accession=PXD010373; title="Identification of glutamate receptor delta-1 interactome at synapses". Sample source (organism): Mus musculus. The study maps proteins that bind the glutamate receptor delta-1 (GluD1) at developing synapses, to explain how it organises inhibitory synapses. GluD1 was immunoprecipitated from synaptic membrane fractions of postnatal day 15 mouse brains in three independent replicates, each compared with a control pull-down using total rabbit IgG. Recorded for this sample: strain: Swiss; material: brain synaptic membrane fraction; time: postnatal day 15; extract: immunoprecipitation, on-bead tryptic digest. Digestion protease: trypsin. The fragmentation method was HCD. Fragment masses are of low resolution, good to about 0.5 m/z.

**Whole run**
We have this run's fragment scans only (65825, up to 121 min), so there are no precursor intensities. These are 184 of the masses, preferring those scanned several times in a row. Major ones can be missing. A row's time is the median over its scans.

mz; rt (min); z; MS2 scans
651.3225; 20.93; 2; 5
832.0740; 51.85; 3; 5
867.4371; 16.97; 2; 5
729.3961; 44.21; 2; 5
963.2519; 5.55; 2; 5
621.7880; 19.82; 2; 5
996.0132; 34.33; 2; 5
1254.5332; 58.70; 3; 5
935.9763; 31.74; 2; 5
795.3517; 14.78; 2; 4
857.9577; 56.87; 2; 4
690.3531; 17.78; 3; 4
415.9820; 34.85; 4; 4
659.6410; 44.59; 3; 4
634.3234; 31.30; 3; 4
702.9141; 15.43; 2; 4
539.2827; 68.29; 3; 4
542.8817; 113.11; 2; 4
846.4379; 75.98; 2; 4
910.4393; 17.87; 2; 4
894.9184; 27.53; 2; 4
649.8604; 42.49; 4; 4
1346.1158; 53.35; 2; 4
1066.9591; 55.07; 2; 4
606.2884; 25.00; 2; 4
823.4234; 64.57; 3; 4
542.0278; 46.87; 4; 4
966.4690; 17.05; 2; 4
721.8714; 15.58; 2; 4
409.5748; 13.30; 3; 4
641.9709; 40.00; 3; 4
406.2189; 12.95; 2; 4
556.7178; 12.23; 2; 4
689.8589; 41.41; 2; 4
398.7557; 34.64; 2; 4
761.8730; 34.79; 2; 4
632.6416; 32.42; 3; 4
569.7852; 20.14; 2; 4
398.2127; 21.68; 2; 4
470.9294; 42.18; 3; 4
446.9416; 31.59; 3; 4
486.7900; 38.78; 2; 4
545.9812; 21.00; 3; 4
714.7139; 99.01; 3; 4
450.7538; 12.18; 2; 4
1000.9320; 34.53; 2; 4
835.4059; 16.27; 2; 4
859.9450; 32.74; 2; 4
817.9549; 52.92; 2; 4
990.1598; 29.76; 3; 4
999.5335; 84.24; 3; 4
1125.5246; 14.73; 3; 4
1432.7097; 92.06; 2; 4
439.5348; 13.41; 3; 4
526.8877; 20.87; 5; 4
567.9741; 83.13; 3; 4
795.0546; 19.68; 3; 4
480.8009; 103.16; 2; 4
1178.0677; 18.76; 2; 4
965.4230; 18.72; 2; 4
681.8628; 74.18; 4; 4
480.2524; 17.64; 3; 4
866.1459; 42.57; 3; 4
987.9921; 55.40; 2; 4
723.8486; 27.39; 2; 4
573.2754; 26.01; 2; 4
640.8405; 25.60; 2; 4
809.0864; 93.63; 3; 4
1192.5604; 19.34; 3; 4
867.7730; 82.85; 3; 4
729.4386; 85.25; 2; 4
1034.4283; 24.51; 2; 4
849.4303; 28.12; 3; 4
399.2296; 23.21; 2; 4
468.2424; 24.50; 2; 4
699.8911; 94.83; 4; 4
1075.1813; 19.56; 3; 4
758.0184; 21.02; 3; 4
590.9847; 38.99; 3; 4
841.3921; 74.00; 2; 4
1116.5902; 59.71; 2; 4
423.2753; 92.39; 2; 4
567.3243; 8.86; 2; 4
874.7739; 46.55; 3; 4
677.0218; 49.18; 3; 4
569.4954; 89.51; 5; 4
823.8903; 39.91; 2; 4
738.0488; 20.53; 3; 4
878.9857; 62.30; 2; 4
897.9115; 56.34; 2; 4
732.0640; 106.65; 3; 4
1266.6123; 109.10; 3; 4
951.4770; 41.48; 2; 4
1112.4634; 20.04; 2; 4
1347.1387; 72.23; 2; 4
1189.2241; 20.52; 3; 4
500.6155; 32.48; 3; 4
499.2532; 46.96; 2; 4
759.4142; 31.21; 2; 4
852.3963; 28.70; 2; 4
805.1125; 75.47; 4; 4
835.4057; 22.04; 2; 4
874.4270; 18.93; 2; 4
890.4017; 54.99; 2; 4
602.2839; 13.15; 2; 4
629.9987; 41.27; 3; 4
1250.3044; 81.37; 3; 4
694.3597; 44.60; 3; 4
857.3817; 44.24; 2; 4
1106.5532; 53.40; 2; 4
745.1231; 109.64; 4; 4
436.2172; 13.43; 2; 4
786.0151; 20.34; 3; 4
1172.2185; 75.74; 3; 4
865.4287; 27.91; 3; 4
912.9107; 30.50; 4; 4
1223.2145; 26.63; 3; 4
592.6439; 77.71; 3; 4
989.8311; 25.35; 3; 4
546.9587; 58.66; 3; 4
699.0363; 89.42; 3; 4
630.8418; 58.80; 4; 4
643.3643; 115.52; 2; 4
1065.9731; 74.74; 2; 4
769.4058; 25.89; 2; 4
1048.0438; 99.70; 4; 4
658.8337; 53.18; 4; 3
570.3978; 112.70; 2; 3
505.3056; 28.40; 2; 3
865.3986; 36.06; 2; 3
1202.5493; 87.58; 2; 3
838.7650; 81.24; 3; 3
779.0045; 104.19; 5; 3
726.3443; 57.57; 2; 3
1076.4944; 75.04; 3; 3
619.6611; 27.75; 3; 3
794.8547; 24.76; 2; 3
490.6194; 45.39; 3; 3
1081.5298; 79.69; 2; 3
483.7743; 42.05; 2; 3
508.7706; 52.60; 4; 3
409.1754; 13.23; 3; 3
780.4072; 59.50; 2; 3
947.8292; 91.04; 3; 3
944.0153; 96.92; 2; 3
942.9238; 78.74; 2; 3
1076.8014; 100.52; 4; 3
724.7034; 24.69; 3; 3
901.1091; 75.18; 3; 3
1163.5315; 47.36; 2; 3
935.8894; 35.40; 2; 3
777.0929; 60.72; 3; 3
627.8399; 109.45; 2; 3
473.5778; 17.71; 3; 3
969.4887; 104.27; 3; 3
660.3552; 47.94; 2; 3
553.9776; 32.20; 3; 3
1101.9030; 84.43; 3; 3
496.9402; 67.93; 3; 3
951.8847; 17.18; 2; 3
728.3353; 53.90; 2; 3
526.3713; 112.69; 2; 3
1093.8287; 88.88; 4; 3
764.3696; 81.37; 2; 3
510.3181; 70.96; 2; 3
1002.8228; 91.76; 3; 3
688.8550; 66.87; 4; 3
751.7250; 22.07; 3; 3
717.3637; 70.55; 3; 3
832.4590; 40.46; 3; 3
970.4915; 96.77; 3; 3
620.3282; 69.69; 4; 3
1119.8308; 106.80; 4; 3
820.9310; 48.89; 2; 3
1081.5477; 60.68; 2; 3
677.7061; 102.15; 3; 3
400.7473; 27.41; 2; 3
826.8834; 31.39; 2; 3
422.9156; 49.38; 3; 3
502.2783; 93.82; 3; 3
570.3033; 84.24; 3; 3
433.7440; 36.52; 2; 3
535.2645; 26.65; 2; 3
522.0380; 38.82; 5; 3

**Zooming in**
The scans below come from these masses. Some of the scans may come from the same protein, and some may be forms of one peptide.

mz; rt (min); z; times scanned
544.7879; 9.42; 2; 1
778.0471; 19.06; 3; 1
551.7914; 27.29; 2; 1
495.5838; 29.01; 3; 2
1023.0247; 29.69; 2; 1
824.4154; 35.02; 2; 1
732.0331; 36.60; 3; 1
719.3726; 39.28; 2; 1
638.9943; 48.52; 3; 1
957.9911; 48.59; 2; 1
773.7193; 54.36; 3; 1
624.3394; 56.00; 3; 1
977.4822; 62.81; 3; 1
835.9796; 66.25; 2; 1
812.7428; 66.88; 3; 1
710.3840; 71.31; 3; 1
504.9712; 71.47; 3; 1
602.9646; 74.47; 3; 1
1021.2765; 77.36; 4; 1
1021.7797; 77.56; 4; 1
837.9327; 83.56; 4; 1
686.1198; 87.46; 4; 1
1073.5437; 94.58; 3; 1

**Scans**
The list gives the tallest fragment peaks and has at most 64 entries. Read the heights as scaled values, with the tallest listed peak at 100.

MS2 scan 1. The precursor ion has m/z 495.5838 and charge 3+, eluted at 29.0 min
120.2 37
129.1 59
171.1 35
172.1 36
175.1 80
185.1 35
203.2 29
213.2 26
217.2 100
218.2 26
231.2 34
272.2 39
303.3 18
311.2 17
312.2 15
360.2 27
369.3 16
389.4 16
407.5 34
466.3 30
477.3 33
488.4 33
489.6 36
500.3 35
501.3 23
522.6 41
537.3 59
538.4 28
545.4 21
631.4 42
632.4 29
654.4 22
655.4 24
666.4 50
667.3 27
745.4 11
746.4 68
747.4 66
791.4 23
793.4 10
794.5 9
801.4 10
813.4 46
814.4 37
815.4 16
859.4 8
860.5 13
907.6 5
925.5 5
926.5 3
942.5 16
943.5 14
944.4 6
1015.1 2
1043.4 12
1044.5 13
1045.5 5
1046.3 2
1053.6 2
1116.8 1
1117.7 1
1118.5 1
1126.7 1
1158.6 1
Fragment matches:
immonium F	120.2
y1+	175.1
y6+++ or b5++	272.2
y2+	303.3
b3-H2O+	311.2
y6++	407.5
y3+	466.3
p-H2O+++	489.6
y8++	522.6
y4+	537.3
y4+ isotope	538.4
b6-H2O+	654.4
y5+	666.4
y5+ isotope	667.3
b7-H2O+	801.4
y6+	813.4
y7-NH3+	925.5
y7-NH3+ isotope	926.5
y7+	942.5
y8+	1043.4
ID: QEALTEFEAYKR [0.99]

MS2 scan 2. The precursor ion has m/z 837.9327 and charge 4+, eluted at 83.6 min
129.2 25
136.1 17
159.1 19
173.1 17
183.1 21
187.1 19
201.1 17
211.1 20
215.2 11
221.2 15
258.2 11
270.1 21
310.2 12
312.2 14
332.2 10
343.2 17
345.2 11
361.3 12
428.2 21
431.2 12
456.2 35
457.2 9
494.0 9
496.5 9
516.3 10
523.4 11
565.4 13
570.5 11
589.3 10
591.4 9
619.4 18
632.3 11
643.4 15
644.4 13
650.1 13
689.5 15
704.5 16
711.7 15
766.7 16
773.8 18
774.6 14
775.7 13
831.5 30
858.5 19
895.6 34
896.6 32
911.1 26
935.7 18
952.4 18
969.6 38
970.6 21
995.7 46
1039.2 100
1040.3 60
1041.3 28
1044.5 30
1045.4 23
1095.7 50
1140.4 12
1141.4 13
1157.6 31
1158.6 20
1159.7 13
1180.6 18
Fragment matches:
y1-H2O+	129.2
b3++	173.1
y3-H2O+	343.2
b3+	345.2
y3+	361.3
b4-NH3+	456.2
b4-NH3+ isotope	457.2
y5+	589.3
b6+	643.4
y14++	831.5
b9+	858.5
y15++	895.6
b19-H2O++	935.7
y17++	995.7
y18++	1039.2
b11+	1044.5
b11+ isotope	1045.4
y19++	1095.7
b12+	1157.6
b12+ isotope	1158.6
y21++	1180.6
ID: KSEQGLGSAEGLISSLQDSQERLQSELDLTK selected as M+2 [0.99]

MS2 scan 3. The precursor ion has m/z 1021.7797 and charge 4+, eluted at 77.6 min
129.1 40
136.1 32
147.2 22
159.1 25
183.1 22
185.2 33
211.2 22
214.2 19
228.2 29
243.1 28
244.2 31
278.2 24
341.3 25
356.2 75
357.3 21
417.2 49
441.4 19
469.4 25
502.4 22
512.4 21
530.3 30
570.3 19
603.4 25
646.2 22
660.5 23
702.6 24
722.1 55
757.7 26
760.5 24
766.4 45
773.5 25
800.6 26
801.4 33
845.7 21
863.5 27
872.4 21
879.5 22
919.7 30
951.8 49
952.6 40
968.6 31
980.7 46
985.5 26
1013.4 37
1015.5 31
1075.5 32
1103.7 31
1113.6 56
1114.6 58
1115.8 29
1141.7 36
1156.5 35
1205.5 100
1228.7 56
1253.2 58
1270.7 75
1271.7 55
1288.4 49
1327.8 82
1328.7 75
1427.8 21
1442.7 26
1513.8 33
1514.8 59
Fragment matches:
y1-H2O+	129.1
immonium Y	136.1
y1+	147.2
b2-NH3+	211.2
b2+	228.2
y2+	278.2
b3+	356.2
b3+ isotope	357.3
a4+	441.4
b4+	469.4
y4+	570.3
y12++	722.1
b13++	760.5
y6+	766.4
y7+	879.5
y26+++	919.7
y27+++	951.8
b20++ or y30+++	1075.5
y9+	1103.7
b10+	1228.7
y12+	1442.7
ID: LNQIFEITIRPPPSPSGTISAAYGQPQNHSIPVYEMK selected as M+3 [0.90]

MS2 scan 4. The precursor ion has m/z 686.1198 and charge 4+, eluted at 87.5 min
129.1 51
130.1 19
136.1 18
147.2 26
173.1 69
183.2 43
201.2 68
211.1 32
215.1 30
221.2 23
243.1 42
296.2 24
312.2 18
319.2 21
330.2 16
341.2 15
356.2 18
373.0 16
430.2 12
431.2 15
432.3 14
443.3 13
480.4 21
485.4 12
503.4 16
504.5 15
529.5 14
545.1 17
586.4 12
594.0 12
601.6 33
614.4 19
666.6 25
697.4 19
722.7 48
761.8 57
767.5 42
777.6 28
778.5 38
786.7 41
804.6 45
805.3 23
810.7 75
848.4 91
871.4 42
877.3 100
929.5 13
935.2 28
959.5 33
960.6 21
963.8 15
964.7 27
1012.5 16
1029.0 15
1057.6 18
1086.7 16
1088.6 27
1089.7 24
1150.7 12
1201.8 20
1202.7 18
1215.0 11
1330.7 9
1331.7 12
Fragment matches:
y1-H2O+	129.1
y1+	147.2
a2+	173.1
b2-H2O+	183.2
b2+	201.2
b3-H2O+	296.2
y3+	319.2
b4+	443.3
y9++	480.4
y5-H2O+	485.4
y5+	503.4
b9++	529.5
y10++	545.1
y11++	601.6
b12-H2O++	697.4
y13++	722.7
y20+++	767.5
y14-H2O++	777.6
y14++	786.7
y23+++	877.3
b8+	929.5
y9+	959.5
y9+ isotope	960.6
b9+	1057.6
y10+	1088.6
y11+	1201.8
y11+ isotope	1202.7
y21++	1215.0
y12+	1330.7
ID: LSLEEDKNQLQLELESLKQALGDK [0.99]

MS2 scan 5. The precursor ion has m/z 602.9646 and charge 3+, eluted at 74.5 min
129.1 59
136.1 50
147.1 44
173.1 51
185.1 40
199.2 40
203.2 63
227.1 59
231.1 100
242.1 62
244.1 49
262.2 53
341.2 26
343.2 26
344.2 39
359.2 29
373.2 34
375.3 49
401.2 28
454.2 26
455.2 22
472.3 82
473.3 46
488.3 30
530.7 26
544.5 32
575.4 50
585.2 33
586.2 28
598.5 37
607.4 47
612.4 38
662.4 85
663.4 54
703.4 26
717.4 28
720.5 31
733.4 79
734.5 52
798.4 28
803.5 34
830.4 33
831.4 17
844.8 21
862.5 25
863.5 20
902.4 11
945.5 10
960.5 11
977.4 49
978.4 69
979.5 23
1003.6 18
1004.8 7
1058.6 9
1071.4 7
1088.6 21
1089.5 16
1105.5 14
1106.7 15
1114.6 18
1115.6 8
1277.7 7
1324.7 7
Fragment matches:
y1-H2O+	129.1
y1+	147.1
a2+	203.2
b2+	231.1
y2+	262.2
b3+	344.2
y3+	375.3
b4-H2O+	454.2
b4+	472.3
y4+	488.3
y5+	575.4
b5-H2O+	585.2
y6+	662.4
y7+	733.4
b7+	830.4
b7+ isotope	831.4
y8+	862.5
b8+	945.5
y9+	977.4
y10+	1105.5
ID: TELQMVQDEASSLLDK [0.99]

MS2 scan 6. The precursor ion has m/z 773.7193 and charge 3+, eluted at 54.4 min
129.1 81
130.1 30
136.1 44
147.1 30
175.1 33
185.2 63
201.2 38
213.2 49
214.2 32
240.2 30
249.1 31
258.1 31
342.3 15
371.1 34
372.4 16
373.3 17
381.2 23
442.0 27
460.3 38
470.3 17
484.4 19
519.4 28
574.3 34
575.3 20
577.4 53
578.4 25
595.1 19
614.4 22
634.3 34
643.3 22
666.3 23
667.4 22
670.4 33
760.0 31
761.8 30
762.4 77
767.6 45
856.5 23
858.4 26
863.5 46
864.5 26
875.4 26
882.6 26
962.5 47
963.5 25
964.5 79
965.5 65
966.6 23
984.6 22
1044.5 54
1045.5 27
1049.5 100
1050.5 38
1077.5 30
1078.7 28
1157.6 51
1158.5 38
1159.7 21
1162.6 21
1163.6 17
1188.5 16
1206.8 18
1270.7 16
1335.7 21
Fragment matches:
y1+	175.1
y5+	634.3
b6+	643.3
b14-H2O++	670.4
y6+	762.4
b9+	858.4
y7+	875.4
y8+	962.5
y8+ isotope	963.5
b11+	1044.5
b11+ isotope	1045.5
y9+	1049.5
y9+ isotope	1050.5
b12+	1157.6
b12+ isotope	1158.5
y10+	1162.6
y10+ isotope	1163.6
b13+	1270.7
ID: KSEQGLGSAEGLISSLQDSQER [0.99]

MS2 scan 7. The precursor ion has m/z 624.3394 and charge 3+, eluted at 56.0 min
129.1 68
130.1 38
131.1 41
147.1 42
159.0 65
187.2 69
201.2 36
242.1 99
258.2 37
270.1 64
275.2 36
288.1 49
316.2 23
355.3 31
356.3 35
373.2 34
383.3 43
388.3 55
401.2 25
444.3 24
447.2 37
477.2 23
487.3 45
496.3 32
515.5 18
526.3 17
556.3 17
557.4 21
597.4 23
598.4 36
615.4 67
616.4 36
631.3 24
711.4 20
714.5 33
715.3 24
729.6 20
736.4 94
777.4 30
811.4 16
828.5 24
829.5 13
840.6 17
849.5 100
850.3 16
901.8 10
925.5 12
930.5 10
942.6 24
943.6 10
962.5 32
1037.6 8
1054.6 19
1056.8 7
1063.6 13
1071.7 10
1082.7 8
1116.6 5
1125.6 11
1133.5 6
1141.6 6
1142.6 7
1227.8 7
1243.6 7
Fragment matches:
y1-H2O+	129.1
y1+	147.1
b2+	242.1
y2-NH3+	258.2
y2+	275.2
b3+	373.2
y3+	388.3
b8++	401.2
b4+	444.3
y4+	487.3
b5+	557.4
y5-H2O+	597.4
y5-NH3+	598.4
y5+	615.4
y5+ isotope	616.4
b7-H2O+	711.4
y6+	714.5
y7-NH3+	811.4
y7+	828.5
y7+ isotope	829.5
y8-NH3+	925.5
y8+	942.6
y8+ isotope	943.6
y9-NH3+	1054.6
y9+	1071.7
y10-NH3+	1125.6
y10+	1142.6
y11+	1243.6
ID: LQMALATAENNVQVLQK [0.99]

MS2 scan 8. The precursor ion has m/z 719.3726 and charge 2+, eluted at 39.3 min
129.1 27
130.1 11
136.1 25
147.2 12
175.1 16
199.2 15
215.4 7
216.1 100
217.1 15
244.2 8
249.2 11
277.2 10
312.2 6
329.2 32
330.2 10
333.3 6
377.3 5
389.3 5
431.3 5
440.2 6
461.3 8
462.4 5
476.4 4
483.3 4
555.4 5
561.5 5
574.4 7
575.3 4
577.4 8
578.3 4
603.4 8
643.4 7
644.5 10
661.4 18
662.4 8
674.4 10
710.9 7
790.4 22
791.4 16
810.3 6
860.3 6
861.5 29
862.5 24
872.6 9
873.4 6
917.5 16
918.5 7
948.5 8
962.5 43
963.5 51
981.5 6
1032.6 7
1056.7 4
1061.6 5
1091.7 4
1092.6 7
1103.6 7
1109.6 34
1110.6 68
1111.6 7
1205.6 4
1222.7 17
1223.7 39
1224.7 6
Fragment matches:
y1+	175.1
b2-NH3+	199.2
b2+	216.1
y2-H2O+	244.2
b3-NH3+	312.2
b3+	329.2
y3+	333.3
y8++	431.3
y4+	461.3
b4+	476.4
y10++	555.4
y5+	574.4
b5+	577.4
b5+ isotope	578.3
y6-H2O+	643.4
y6+	661.4
y6+ isotope	662.4
y7+	790.4
y8+	861.5
y9+	962.5
y10-H2O+	1091.7
y10-NH3+	1092.6
y10+	1109.6
y11-NH3+	1205.6
y11+	1222.7
ID: SQLFTAESLQASR [0.99]

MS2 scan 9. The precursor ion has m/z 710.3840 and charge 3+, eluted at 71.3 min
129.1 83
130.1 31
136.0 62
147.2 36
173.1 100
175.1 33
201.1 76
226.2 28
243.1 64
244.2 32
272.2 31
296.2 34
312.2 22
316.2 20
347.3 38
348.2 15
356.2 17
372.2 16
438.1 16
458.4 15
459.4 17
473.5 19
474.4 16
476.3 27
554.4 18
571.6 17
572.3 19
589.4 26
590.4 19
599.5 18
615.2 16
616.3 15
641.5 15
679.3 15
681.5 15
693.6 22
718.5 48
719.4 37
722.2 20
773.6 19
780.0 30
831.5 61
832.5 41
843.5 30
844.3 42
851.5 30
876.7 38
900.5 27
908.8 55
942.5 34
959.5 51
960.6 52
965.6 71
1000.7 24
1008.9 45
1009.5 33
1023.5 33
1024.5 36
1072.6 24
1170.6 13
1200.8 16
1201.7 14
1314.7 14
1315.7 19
Against scan 4, the neutral mass is about 612.32 Da lighter. Shared peaks include scan 4's b2+ and y1+. Moved by the same mass, divided by the ion's charge: that scan's y9+ to 347.3 (y3+ here), y10+ to 476.3 (y4+ here), y11+ to 589.4 (y5+ here), y12+ to 718.5 (y6+ here), y21++ to 908.8 (y15++ here).
Fragment matches:
y1-H2O+	129.1
y1+	147.2
a2+	173.1
b2+	201.1
b3-H2O+	296.2
y3+	347.3
y4+	476.3
b5+	572.3
y5+	589.4
y6+	718.5
y12++	722.2
y7+	831.5
y7+ isotope	832.5
y14++	844.3
y15++	908.8
y8+	959.5
y17++	1008.9
y9+	1072.6
b10+	1170.6
y10+	1200.8
y10+ isotope	1201.7
y11+	1314.7
ID: LSLEEDKNQLQLELESLK [0.99]

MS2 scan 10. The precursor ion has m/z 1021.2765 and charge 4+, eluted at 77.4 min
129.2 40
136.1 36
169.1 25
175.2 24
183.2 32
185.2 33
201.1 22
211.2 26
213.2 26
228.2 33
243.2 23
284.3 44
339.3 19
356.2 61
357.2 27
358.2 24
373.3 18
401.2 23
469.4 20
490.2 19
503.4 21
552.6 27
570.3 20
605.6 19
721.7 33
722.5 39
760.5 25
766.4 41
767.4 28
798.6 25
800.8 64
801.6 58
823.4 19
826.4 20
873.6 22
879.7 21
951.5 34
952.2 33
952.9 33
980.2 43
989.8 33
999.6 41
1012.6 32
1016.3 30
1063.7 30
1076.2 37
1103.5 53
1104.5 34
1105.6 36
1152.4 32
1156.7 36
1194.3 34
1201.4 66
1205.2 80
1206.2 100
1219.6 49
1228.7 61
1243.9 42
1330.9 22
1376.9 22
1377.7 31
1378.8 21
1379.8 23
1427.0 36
Fragment matches:
y1-H2O+	129.2
immonium Y	136.1
b2-NH3+	211.2
b2+	228.2
b3-NH3+	339.3
b3+	356.2
b6++	373.3
b4+	469.4
y9++	552.6
y4+	570.3
b13++	760.5
y6+	766.4
y7+	879.7
y9+	1103.5
y9+ isotope	1104.5
y33+++	1205.2
b10+	1228.7
y27++	1427.0
ID: LNQIFEITIRPPPSPSGTISAAYGQPQNHSIPVYEMK selected as M+1 [0.70]; or LNQIFEITIRPPPSPSGTISAAYGQPQN[+0.9840]HSIPVYEMK [0.15]
The 1 Da shift has two readings: isotope or deamidation.

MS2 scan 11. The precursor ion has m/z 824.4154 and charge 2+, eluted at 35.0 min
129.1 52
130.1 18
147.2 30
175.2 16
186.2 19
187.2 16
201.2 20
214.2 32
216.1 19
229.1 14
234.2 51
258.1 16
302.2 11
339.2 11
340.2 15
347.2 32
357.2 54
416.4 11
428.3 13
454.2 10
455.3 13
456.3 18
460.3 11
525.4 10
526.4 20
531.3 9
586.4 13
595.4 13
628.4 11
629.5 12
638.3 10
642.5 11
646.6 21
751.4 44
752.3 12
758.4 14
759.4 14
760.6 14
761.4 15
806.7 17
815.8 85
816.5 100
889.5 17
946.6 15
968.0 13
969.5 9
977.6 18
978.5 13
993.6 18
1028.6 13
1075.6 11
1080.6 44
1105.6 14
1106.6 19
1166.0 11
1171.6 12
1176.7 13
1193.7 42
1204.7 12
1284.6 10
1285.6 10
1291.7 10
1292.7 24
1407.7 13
Fragment matches:
y1-H2O+	129.1
y1+	147.2
a2+	214.2
y2-H2O+	216.1
y2+	234.2
b3-H2O+	339.2
b3-NH3+	340.2
y3+	347.2
b3+	357.2
b4-H2O+	454.2
b4-NH3+	455.3
y4+	460.3
b5-H2O+	525.4
b5-NH3+	526.4
y5+	531.3
y12++	646.6
b14++ or y14-H2O++	751.4
y14++	760.6
p-H2O++	815.8
b9-NH3+	969.5
y9+	977.6
y9+ isotope	978.5
y10+	1105.6
b11-NH3+	1171.6
y11+	1176.7
b12-NH3+	1284.6
b12-NH3+ isotope	1285.6
y12+	1291.7
ID: QLDDAKEGEMALLSK [0.99]

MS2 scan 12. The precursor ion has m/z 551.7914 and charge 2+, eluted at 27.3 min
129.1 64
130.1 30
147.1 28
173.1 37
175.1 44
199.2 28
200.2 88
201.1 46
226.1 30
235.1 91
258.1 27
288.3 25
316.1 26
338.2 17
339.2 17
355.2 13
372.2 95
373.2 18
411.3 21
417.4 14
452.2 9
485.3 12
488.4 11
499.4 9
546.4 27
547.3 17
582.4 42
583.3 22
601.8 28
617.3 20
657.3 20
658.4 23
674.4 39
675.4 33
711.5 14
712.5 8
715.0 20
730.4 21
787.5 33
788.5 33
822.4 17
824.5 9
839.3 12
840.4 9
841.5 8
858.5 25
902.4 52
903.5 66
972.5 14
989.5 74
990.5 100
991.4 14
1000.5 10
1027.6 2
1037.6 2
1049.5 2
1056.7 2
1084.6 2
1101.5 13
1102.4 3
Fragment matches:
a2+	173.1
y1+	175.1
y2+	288.3
b3+	316.1
y3+	417.4
y7++	452.2
y4+	546.4
y5-NH3+	657.3
a6+	658.4
y5+	674.4
y6+	787.5
y7+	902.4
y8+	989.5
ID: ISDLQEELR [0.99]

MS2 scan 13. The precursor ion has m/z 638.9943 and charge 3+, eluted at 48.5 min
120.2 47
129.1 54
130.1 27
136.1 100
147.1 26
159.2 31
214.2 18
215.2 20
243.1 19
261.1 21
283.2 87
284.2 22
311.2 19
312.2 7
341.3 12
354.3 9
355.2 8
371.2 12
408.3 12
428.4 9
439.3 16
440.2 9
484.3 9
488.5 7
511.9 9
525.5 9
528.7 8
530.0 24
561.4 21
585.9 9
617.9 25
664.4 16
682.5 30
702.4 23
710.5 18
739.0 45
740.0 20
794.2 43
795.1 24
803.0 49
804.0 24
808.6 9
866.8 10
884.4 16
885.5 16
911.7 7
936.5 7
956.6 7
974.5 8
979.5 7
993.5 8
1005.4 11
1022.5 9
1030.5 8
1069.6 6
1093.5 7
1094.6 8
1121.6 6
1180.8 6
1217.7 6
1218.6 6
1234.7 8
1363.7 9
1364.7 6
Fragment matches:
immonium F	120.2
y1-H2O+	129.1
immonium Y	136.1
y1+	147.1
y2-H2O+	243.1
y2+	261.1
a2+	283.2
b2+	311.2
y3+	408.3
b3+	439.3
y8++	511.9
y9++	561.4
y10++	617.9
b5-NH3+	664.4
y11++	682.5
y12++	739.0
b6+ or y13-H2O++	794.2
y13++	803.0
y14++	884.4
y8-NH3+	1005.4
y8+	1022.5
y9+	1121.6
y10-NH3+	1217.7
y10-NH3+ isotope	1218.6
y10+	1234.7
y11+	1363.7
y11+ isotope	1364.7
ID: FYQLELVNRETNFNK [0.99]

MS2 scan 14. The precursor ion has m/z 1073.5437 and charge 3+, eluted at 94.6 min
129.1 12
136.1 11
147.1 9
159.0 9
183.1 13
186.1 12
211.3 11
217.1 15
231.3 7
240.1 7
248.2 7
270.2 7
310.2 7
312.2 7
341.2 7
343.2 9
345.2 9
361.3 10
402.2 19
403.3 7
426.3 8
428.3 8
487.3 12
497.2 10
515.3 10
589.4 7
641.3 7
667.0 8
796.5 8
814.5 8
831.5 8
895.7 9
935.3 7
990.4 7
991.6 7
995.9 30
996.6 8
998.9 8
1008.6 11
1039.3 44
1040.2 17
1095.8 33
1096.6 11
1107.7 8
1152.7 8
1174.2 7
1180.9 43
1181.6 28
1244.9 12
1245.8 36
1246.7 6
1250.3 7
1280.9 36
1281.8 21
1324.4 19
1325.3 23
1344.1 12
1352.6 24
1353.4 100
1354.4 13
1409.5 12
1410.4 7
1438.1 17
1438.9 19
Fragment matches:
y1-H2O+	129.1
y1+	147.1
b2+	217.1
y2-NH3+	231.3
y2+	248.2
y3-H2O+	343.2
b3+	345.2
y3+	361.3
b4+	402.2
a5+	487.3
b5-H2O+	497.2
b5+	515.3
y5+	589.4
b7-H2O+	641.3
y14++ or a9+	831.5
y15++	895.7
y17++ or y28-H2O+++	995.9
y18++	1039.3
y19++	1095.8
y21++	1180.9
y23++	1280.9
y24++	1324.4
y25++	1352.6
y26++	1409.5
y27++	1438.1
ID: SEQGLGSAEGLISSLQDSQERLQSELDLTK [0.99]

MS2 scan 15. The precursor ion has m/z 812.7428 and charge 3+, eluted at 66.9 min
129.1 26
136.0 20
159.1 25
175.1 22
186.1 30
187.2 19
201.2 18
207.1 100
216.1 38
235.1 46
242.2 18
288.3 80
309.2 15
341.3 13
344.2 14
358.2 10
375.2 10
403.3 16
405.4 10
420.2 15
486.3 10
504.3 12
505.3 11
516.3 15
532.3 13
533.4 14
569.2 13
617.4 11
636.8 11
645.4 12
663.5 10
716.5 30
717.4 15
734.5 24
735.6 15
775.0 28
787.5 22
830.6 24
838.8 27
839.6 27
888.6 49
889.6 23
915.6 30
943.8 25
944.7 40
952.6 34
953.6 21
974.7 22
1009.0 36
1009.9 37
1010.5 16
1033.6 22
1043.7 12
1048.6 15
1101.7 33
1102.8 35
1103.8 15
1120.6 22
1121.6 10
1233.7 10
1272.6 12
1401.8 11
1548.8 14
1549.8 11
Fragment matches:
y1+	175.1
a2+	207.1
b2+	235.1
y2+	288.3
y3+	403.3
b4+	420.2
b5-NH3+	516.3
y4+	532.3
b5+	533.4
y11++	636.8
y5+	645.4
y6+	716.5
y6+ isotope	717.4
y13++	775.0
y7+	787.5
b8+ or y15++	888.6
y8+	915.6
y16++	952.6
y17++	1009.0
y9+	1043.7
y19++	1101.7
y11+	1272.6
y12+	1401.8
y13+	1548.8
y13+ isotope	1549.8
ID: SFGQLQVQFENDKQAALEDLR [0.99]

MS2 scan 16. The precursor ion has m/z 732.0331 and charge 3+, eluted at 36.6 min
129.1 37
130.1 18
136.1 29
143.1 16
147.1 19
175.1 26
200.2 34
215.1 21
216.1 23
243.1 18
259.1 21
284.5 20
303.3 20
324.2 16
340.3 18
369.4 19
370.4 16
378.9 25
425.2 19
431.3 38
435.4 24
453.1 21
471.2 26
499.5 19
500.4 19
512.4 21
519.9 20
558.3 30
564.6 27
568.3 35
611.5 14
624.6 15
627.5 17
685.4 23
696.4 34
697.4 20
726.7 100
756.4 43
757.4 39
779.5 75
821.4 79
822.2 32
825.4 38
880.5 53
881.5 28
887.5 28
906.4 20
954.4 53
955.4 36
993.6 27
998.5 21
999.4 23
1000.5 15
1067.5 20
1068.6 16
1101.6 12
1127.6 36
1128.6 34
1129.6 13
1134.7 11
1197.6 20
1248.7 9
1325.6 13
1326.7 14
Fragment matches:
b2++	143.1
y1+	175.1
y2+	303.3
b6++	378.9
y3+	431.3
b7++	435.4
b9++	564.6
y4+	568.3
b5+	627.5
b11++	685.4
y5+	696.4
y5+ isotope	697.4
b6+	756.4
y6+	825.4
y7+	954.4
y7+ isotope	955.4
b8+	998.5
y8+	1067.5
y8+ isotope	1068.6
b9+	1127.6
y10+	1325.6
ID: QRLTQELEELEEQHQQR [0.99]

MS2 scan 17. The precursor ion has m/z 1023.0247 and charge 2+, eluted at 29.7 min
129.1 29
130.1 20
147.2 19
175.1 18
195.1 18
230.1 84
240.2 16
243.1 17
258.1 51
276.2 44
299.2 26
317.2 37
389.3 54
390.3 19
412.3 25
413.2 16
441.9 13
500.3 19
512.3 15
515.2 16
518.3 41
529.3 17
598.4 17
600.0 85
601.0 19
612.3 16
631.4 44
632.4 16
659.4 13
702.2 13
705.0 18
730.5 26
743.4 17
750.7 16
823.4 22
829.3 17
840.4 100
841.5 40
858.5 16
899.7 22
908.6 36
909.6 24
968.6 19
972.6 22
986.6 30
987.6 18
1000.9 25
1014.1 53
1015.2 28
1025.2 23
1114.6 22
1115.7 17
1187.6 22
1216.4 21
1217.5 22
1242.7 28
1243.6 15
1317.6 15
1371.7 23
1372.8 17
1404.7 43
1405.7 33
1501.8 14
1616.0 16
Fragment matches:
y1-H2O+	129.1
y1+	147.2
b2+	230.1
y2-H2O+	258.1
y2+	276.2
b3-H2O+	299.2
b3+	317.2
y3+	389.3
y3+ isotope	390.3
b4-H2O+	412.3
y4-H2O+	500.3
y4+	518.3
y5+	631.4
y5+ isotope	632.4
y6+	730.5
y7+	858.5
y15-H2O++	899.7
y15++	908.6
y8-H2O+	968.6
y16++	972.6
y8+	986.6
y8+ isotope	987.6
p-H2O++	1014.1
y9+	1114.6
y9+ isotope	1115.7
b10+	1187.6
y10+	1242.7
y10+ isotope	1243.6
y11+	1371.7
y11+ isotope	1372.8
ID: TQSLDEEQKQQVLELEK [0.99]

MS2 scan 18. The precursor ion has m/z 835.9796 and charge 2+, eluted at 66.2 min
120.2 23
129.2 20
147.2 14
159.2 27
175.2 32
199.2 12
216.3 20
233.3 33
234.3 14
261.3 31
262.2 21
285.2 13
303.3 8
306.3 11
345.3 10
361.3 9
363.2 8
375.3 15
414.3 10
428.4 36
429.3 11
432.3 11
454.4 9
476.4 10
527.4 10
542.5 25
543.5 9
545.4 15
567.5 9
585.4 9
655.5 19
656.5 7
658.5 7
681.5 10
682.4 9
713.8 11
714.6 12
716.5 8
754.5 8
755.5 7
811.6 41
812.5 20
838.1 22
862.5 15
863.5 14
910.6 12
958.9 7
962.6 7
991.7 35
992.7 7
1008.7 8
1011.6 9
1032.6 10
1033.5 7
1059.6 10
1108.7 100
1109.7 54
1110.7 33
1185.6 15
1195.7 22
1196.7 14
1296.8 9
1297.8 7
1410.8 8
Fragment matches:
immonium F	120.2
y1-H2O+	129.2
y1+	147.2
a2+	233.3
b2+	261.3
b3+	375.3
y4+	428.4
y4+ isotope	429.3
b4+	476.4
y5+	542.5
y5+ isotope	543.5
b5-H2O+	545.4
y6+	655.5
y6+ isotope	656.5
y7+	754.5
y8+	811.6
y8+ isotope	812.5
y9+	910.6
y10+	1011.6
y11+	1108.7
y11+ isotope	1109.7
y12+	1195.7
y12+ isotope	1196.7
y13+	1296.8
y13+ isotope	1297.8
y14+	1410.8
ID: IFNTSPTVGVINPLAK [0.99]

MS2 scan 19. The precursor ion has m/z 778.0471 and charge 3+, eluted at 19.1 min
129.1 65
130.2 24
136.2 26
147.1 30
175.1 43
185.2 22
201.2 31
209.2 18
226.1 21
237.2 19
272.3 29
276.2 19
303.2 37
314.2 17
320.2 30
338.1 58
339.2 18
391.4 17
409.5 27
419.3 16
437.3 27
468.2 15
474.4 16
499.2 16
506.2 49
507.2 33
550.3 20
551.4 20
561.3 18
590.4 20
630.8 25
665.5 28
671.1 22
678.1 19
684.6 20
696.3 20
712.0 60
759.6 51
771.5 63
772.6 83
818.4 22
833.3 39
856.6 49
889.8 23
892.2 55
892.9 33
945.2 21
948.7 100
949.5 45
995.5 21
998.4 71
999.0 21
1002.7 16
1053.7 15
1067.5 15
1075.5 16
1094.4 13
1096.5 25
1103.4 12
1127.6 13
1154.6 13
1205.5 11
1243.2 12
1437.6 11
Fragment matches:
y1+	175.1
b2+	201.2
y2+	303.2
b3-H2O+	320.2
b3+	338.1
y6++	409.5
b4-H2O+	419.3
b4+	437.3
b9++	499.2
b5+	550.3
y13++	856.6
y14++	892.2
y15++	948.7
y16++	998.4
y8+	1075.5
ID: EAHVLAFQTMEEEKEKEQR [0.99]

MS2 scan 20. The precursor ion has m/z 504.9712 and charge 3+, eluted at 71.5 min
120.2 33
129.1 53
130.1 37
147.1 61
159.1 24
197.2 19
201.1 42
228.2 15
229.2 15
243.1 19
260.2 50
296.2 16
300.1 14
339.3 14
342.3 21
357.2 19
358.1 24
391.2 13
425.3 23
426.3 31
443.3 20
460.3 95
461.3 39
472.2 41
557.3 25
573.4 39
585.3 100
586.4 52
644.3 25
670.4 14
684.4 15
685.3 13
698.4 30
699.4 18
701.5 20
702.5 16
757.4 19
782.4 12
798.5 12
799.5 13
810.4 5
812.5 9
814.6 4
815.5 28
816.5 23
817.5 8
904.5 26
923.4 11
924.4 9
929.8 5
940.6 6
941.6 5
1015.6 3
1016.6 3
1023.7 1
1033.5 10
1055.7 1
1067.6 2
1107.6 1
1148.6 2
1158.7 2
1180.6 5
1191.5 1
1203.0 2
Fragment matches:
y1-H2O+	129.1
y1+	147.1
b2+	228.2
y2-NH3+	243.1
y2+	260.2
b3-H2O+	339.3
y6-H2O++	342.3
b3+	357.2
y4-NH3+	443.3
y4+	460.3
y4+ isotope	461.3
b4+	472.2
a5+	557.3
y5+	573.4
b5+	585.3
b6+	698.4
y6+	701.5
y7-NH3+	798.5
b7+	812.5
y7+	815.5
b8-NH3+	923.4
b8-NH3+ isotope	924.4
b8+	940.6
ID: KVEDLLNQISLLK [0.99]

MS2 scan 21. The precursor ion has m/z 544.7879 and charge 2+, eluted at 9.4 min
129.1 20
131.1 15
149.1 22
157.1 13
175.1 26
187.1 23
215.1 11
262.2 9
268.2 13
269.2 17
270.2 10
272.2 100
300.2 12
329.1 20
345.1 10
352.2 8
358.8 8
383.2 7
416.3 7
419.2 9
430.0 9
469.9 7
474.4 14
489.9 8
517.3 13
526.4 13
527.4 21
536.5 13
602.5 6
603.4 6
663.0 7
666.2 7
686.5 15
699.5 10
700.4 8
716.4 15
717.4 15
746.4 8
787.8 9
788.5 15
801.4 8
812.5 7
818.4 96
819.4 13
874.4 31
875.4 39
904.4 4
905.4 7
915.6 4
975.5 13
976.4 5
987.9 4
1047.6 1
Fragment matches:
y1-H2O+	157.1
y1+	175.1
a2+	187.1
b2+	215.1
y3+	345.1
y6++	358.8
y4+	474.4
y6+	716.4
y8+	874.4
y9+	975.5
y9+ isotope	976.4
ID: LTSANQEIGR [0.99]

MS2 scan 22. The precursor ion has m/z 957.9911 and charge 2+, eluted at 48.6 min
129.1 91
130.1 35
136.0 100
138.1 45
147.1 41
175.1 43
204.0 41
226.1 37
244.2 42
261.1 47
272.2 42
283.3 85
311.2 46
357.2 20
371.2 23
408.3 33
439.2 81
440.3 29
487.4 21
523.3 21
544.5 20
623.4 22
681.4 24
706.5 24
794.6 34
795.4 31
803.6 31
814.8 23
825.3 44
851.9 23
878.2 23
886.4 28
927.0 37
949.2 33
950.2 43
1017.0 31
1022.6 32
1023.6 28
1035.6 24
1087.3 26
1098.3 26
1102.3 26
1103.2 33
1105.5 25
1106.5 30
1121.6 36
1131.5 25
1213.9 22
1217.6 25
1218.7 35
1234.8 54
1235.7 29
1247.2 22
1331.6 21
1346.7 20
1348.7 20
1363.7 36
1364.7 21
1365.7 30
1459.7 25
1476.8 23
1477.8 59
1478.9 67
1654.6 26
The same neutral mass as scan 13, in a different charge state and at about the same time. Recurring here: scan 13's b3+, y1+, y2+, y3+, y8+, y9+, y10+ and y11+.
Fragment matches:
y1-H2O+	129.1
immonium Y	136.0
y1+	147.1
y2+	261.1
a2+	283.3
b2+	311.2
y3+	408.3
b3+	439.2
b3+ isotope	440.3
y5+	623.4
b5+	681.4
b6+	794.6
p-H2O++	949.2
y8+	1022.6
y9+	1121.6
y10-NH3+	1217.6
y10+	1234.8
y10+ isotope	1235.7
y11-NH3+	1346.7
y11+	1363.7
y11+ isotope	1364.7
y12-NH3+	1459.7
y12+	1476.8
b13+	1654.6
ID: FYQLELVNRETNFNK [0.99]

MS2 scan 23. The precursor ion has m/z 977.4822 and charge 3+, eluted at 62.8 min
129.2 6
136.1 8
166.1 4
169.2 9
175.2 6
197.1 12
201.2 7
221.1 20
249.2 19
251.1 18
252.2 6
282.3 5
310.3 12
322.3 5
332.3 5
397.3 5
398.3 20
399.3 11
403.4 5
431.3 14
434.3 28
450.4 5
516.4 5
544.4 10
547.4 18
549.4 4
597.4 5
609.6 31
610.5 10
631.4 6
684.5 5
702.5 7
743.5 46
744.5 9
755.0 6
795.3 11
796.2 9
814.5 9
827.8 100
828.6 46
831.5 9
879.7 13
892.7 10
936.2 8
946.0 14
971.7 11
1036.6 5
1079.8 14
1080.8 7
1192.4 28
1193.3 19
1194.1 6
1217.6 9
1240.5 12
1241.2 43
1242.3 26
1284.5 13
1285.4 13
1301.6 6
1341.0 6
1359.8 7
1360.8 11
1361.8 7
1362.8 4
Fragment matches:
y1+	175.2
y3++	197.1
a2+	221.1
b2+	249.2
b4-H2O+	431.3
y9++	609.6
a7+	743.5
y21+++	795.3
y22+++	827.8
y15++	892.7
y16++	936.2
y17++	971.7
y19++	1079.8
y21++	1192.4
y9+	1217.6
y22++	1240.5
y23++	1284.5
y24++	1341.0
ID: TFLSPPQSEASPVASPDPQRQEWFAR selected as M+2 [0.70]; or TFLSPPQSEASPVASPDPQ[+0.9840]RQEWFAR selected as M+1 [0.05]; or TFLSPPQSEASPVASPDPQRQ[+0.9840]EWFAR selected as M+1 [0.05]
The 1 Da shift has two readings: isotope or deamidation.

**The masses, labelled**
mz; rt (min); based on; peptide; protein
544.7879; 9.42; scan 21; LTSANQEIGR; Fam184a
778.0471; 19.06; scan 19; EAHVLAFQTMEEEKEKEQR; Fam184a
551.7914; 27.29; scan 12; ISDLQEELR; Fam184a
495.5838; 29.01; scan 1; QEALTEFEAYKR; Fam184a
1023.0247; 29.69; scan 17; TQSLDEEQKQQVLELEK; Fam184a
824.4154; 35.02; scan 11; QLDDAKEGEMALLSK; Fam184a
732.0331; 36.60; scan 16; QRLTQELEELEEQHQQR; Fam184a
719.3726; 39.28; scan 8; SQLFTAESLQASR; Fam184a
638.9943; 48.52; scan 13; FYQLELVNRETNFNK; Fam184a
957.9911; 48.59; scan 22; FYQLELVNRETNFNK; Fam184a
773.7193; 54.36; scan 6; KSEQGLGSAEGLISSLQDSQER; Fam184a
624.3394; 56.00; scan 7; LQMALATAENNVQVLQK; Fam184a
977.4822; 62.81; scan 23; TFLSPPQSEASPVASPDPQRQEWFAR selected as M+2 (uncertain); Fam184a
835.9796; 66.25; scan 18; IFNTSPTVGVINPLAK; Fam184a
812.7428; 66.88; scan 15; SFGQLQVQFENDKQAALEDLR; Fam184a
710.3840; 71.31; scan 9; LSLEEDKNQLQLELESLK; Fam184a
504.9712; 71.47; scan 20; KVEDLLNQISLLK; Fam184a
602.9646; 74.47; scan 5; TELQMVQDEASSLLDK; Fam184a
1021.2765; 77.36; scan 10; LNQIFEITIRPPPSPSGTISAAYGQPQNHSIPVYEMK selected as M+1 (uncertain); Efr3b
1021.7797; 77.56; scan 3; LNQIFEITIRPPPSPSGTISAAYGQPQNHSIPVYEMK selected as M+3; Efr3b
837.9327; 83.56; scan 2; KSEQGLGSAEGLISSLQDSQERLQSELDLTK selected as M+2; Fam184a
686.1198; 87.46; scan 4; LSLEEDKNQLQLELESLKQALGDK; Fam184a
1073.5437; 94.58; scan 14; SEQGLGSAEGLISSLQDSQERLQSELDLTK; Fam184a

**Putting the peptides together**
- Scans 1, 2, 4, 5, 6, 7, 8, 9, 11, 12, 13, 14, 15, 16, 17, 18, 19, 20, 21, 22 and 23: 20 peptides of Family with sequence similarity 184, member A (Fam184a, E9PW83). These scans cover residues 126-137, 174-194, 272-284, 310-325, 329-360, 431-447, 524-557, 564-594, 692-704, 730-746, 752-770, 872-880, 1019-1049 and 1114-1139 of its 1143 residues.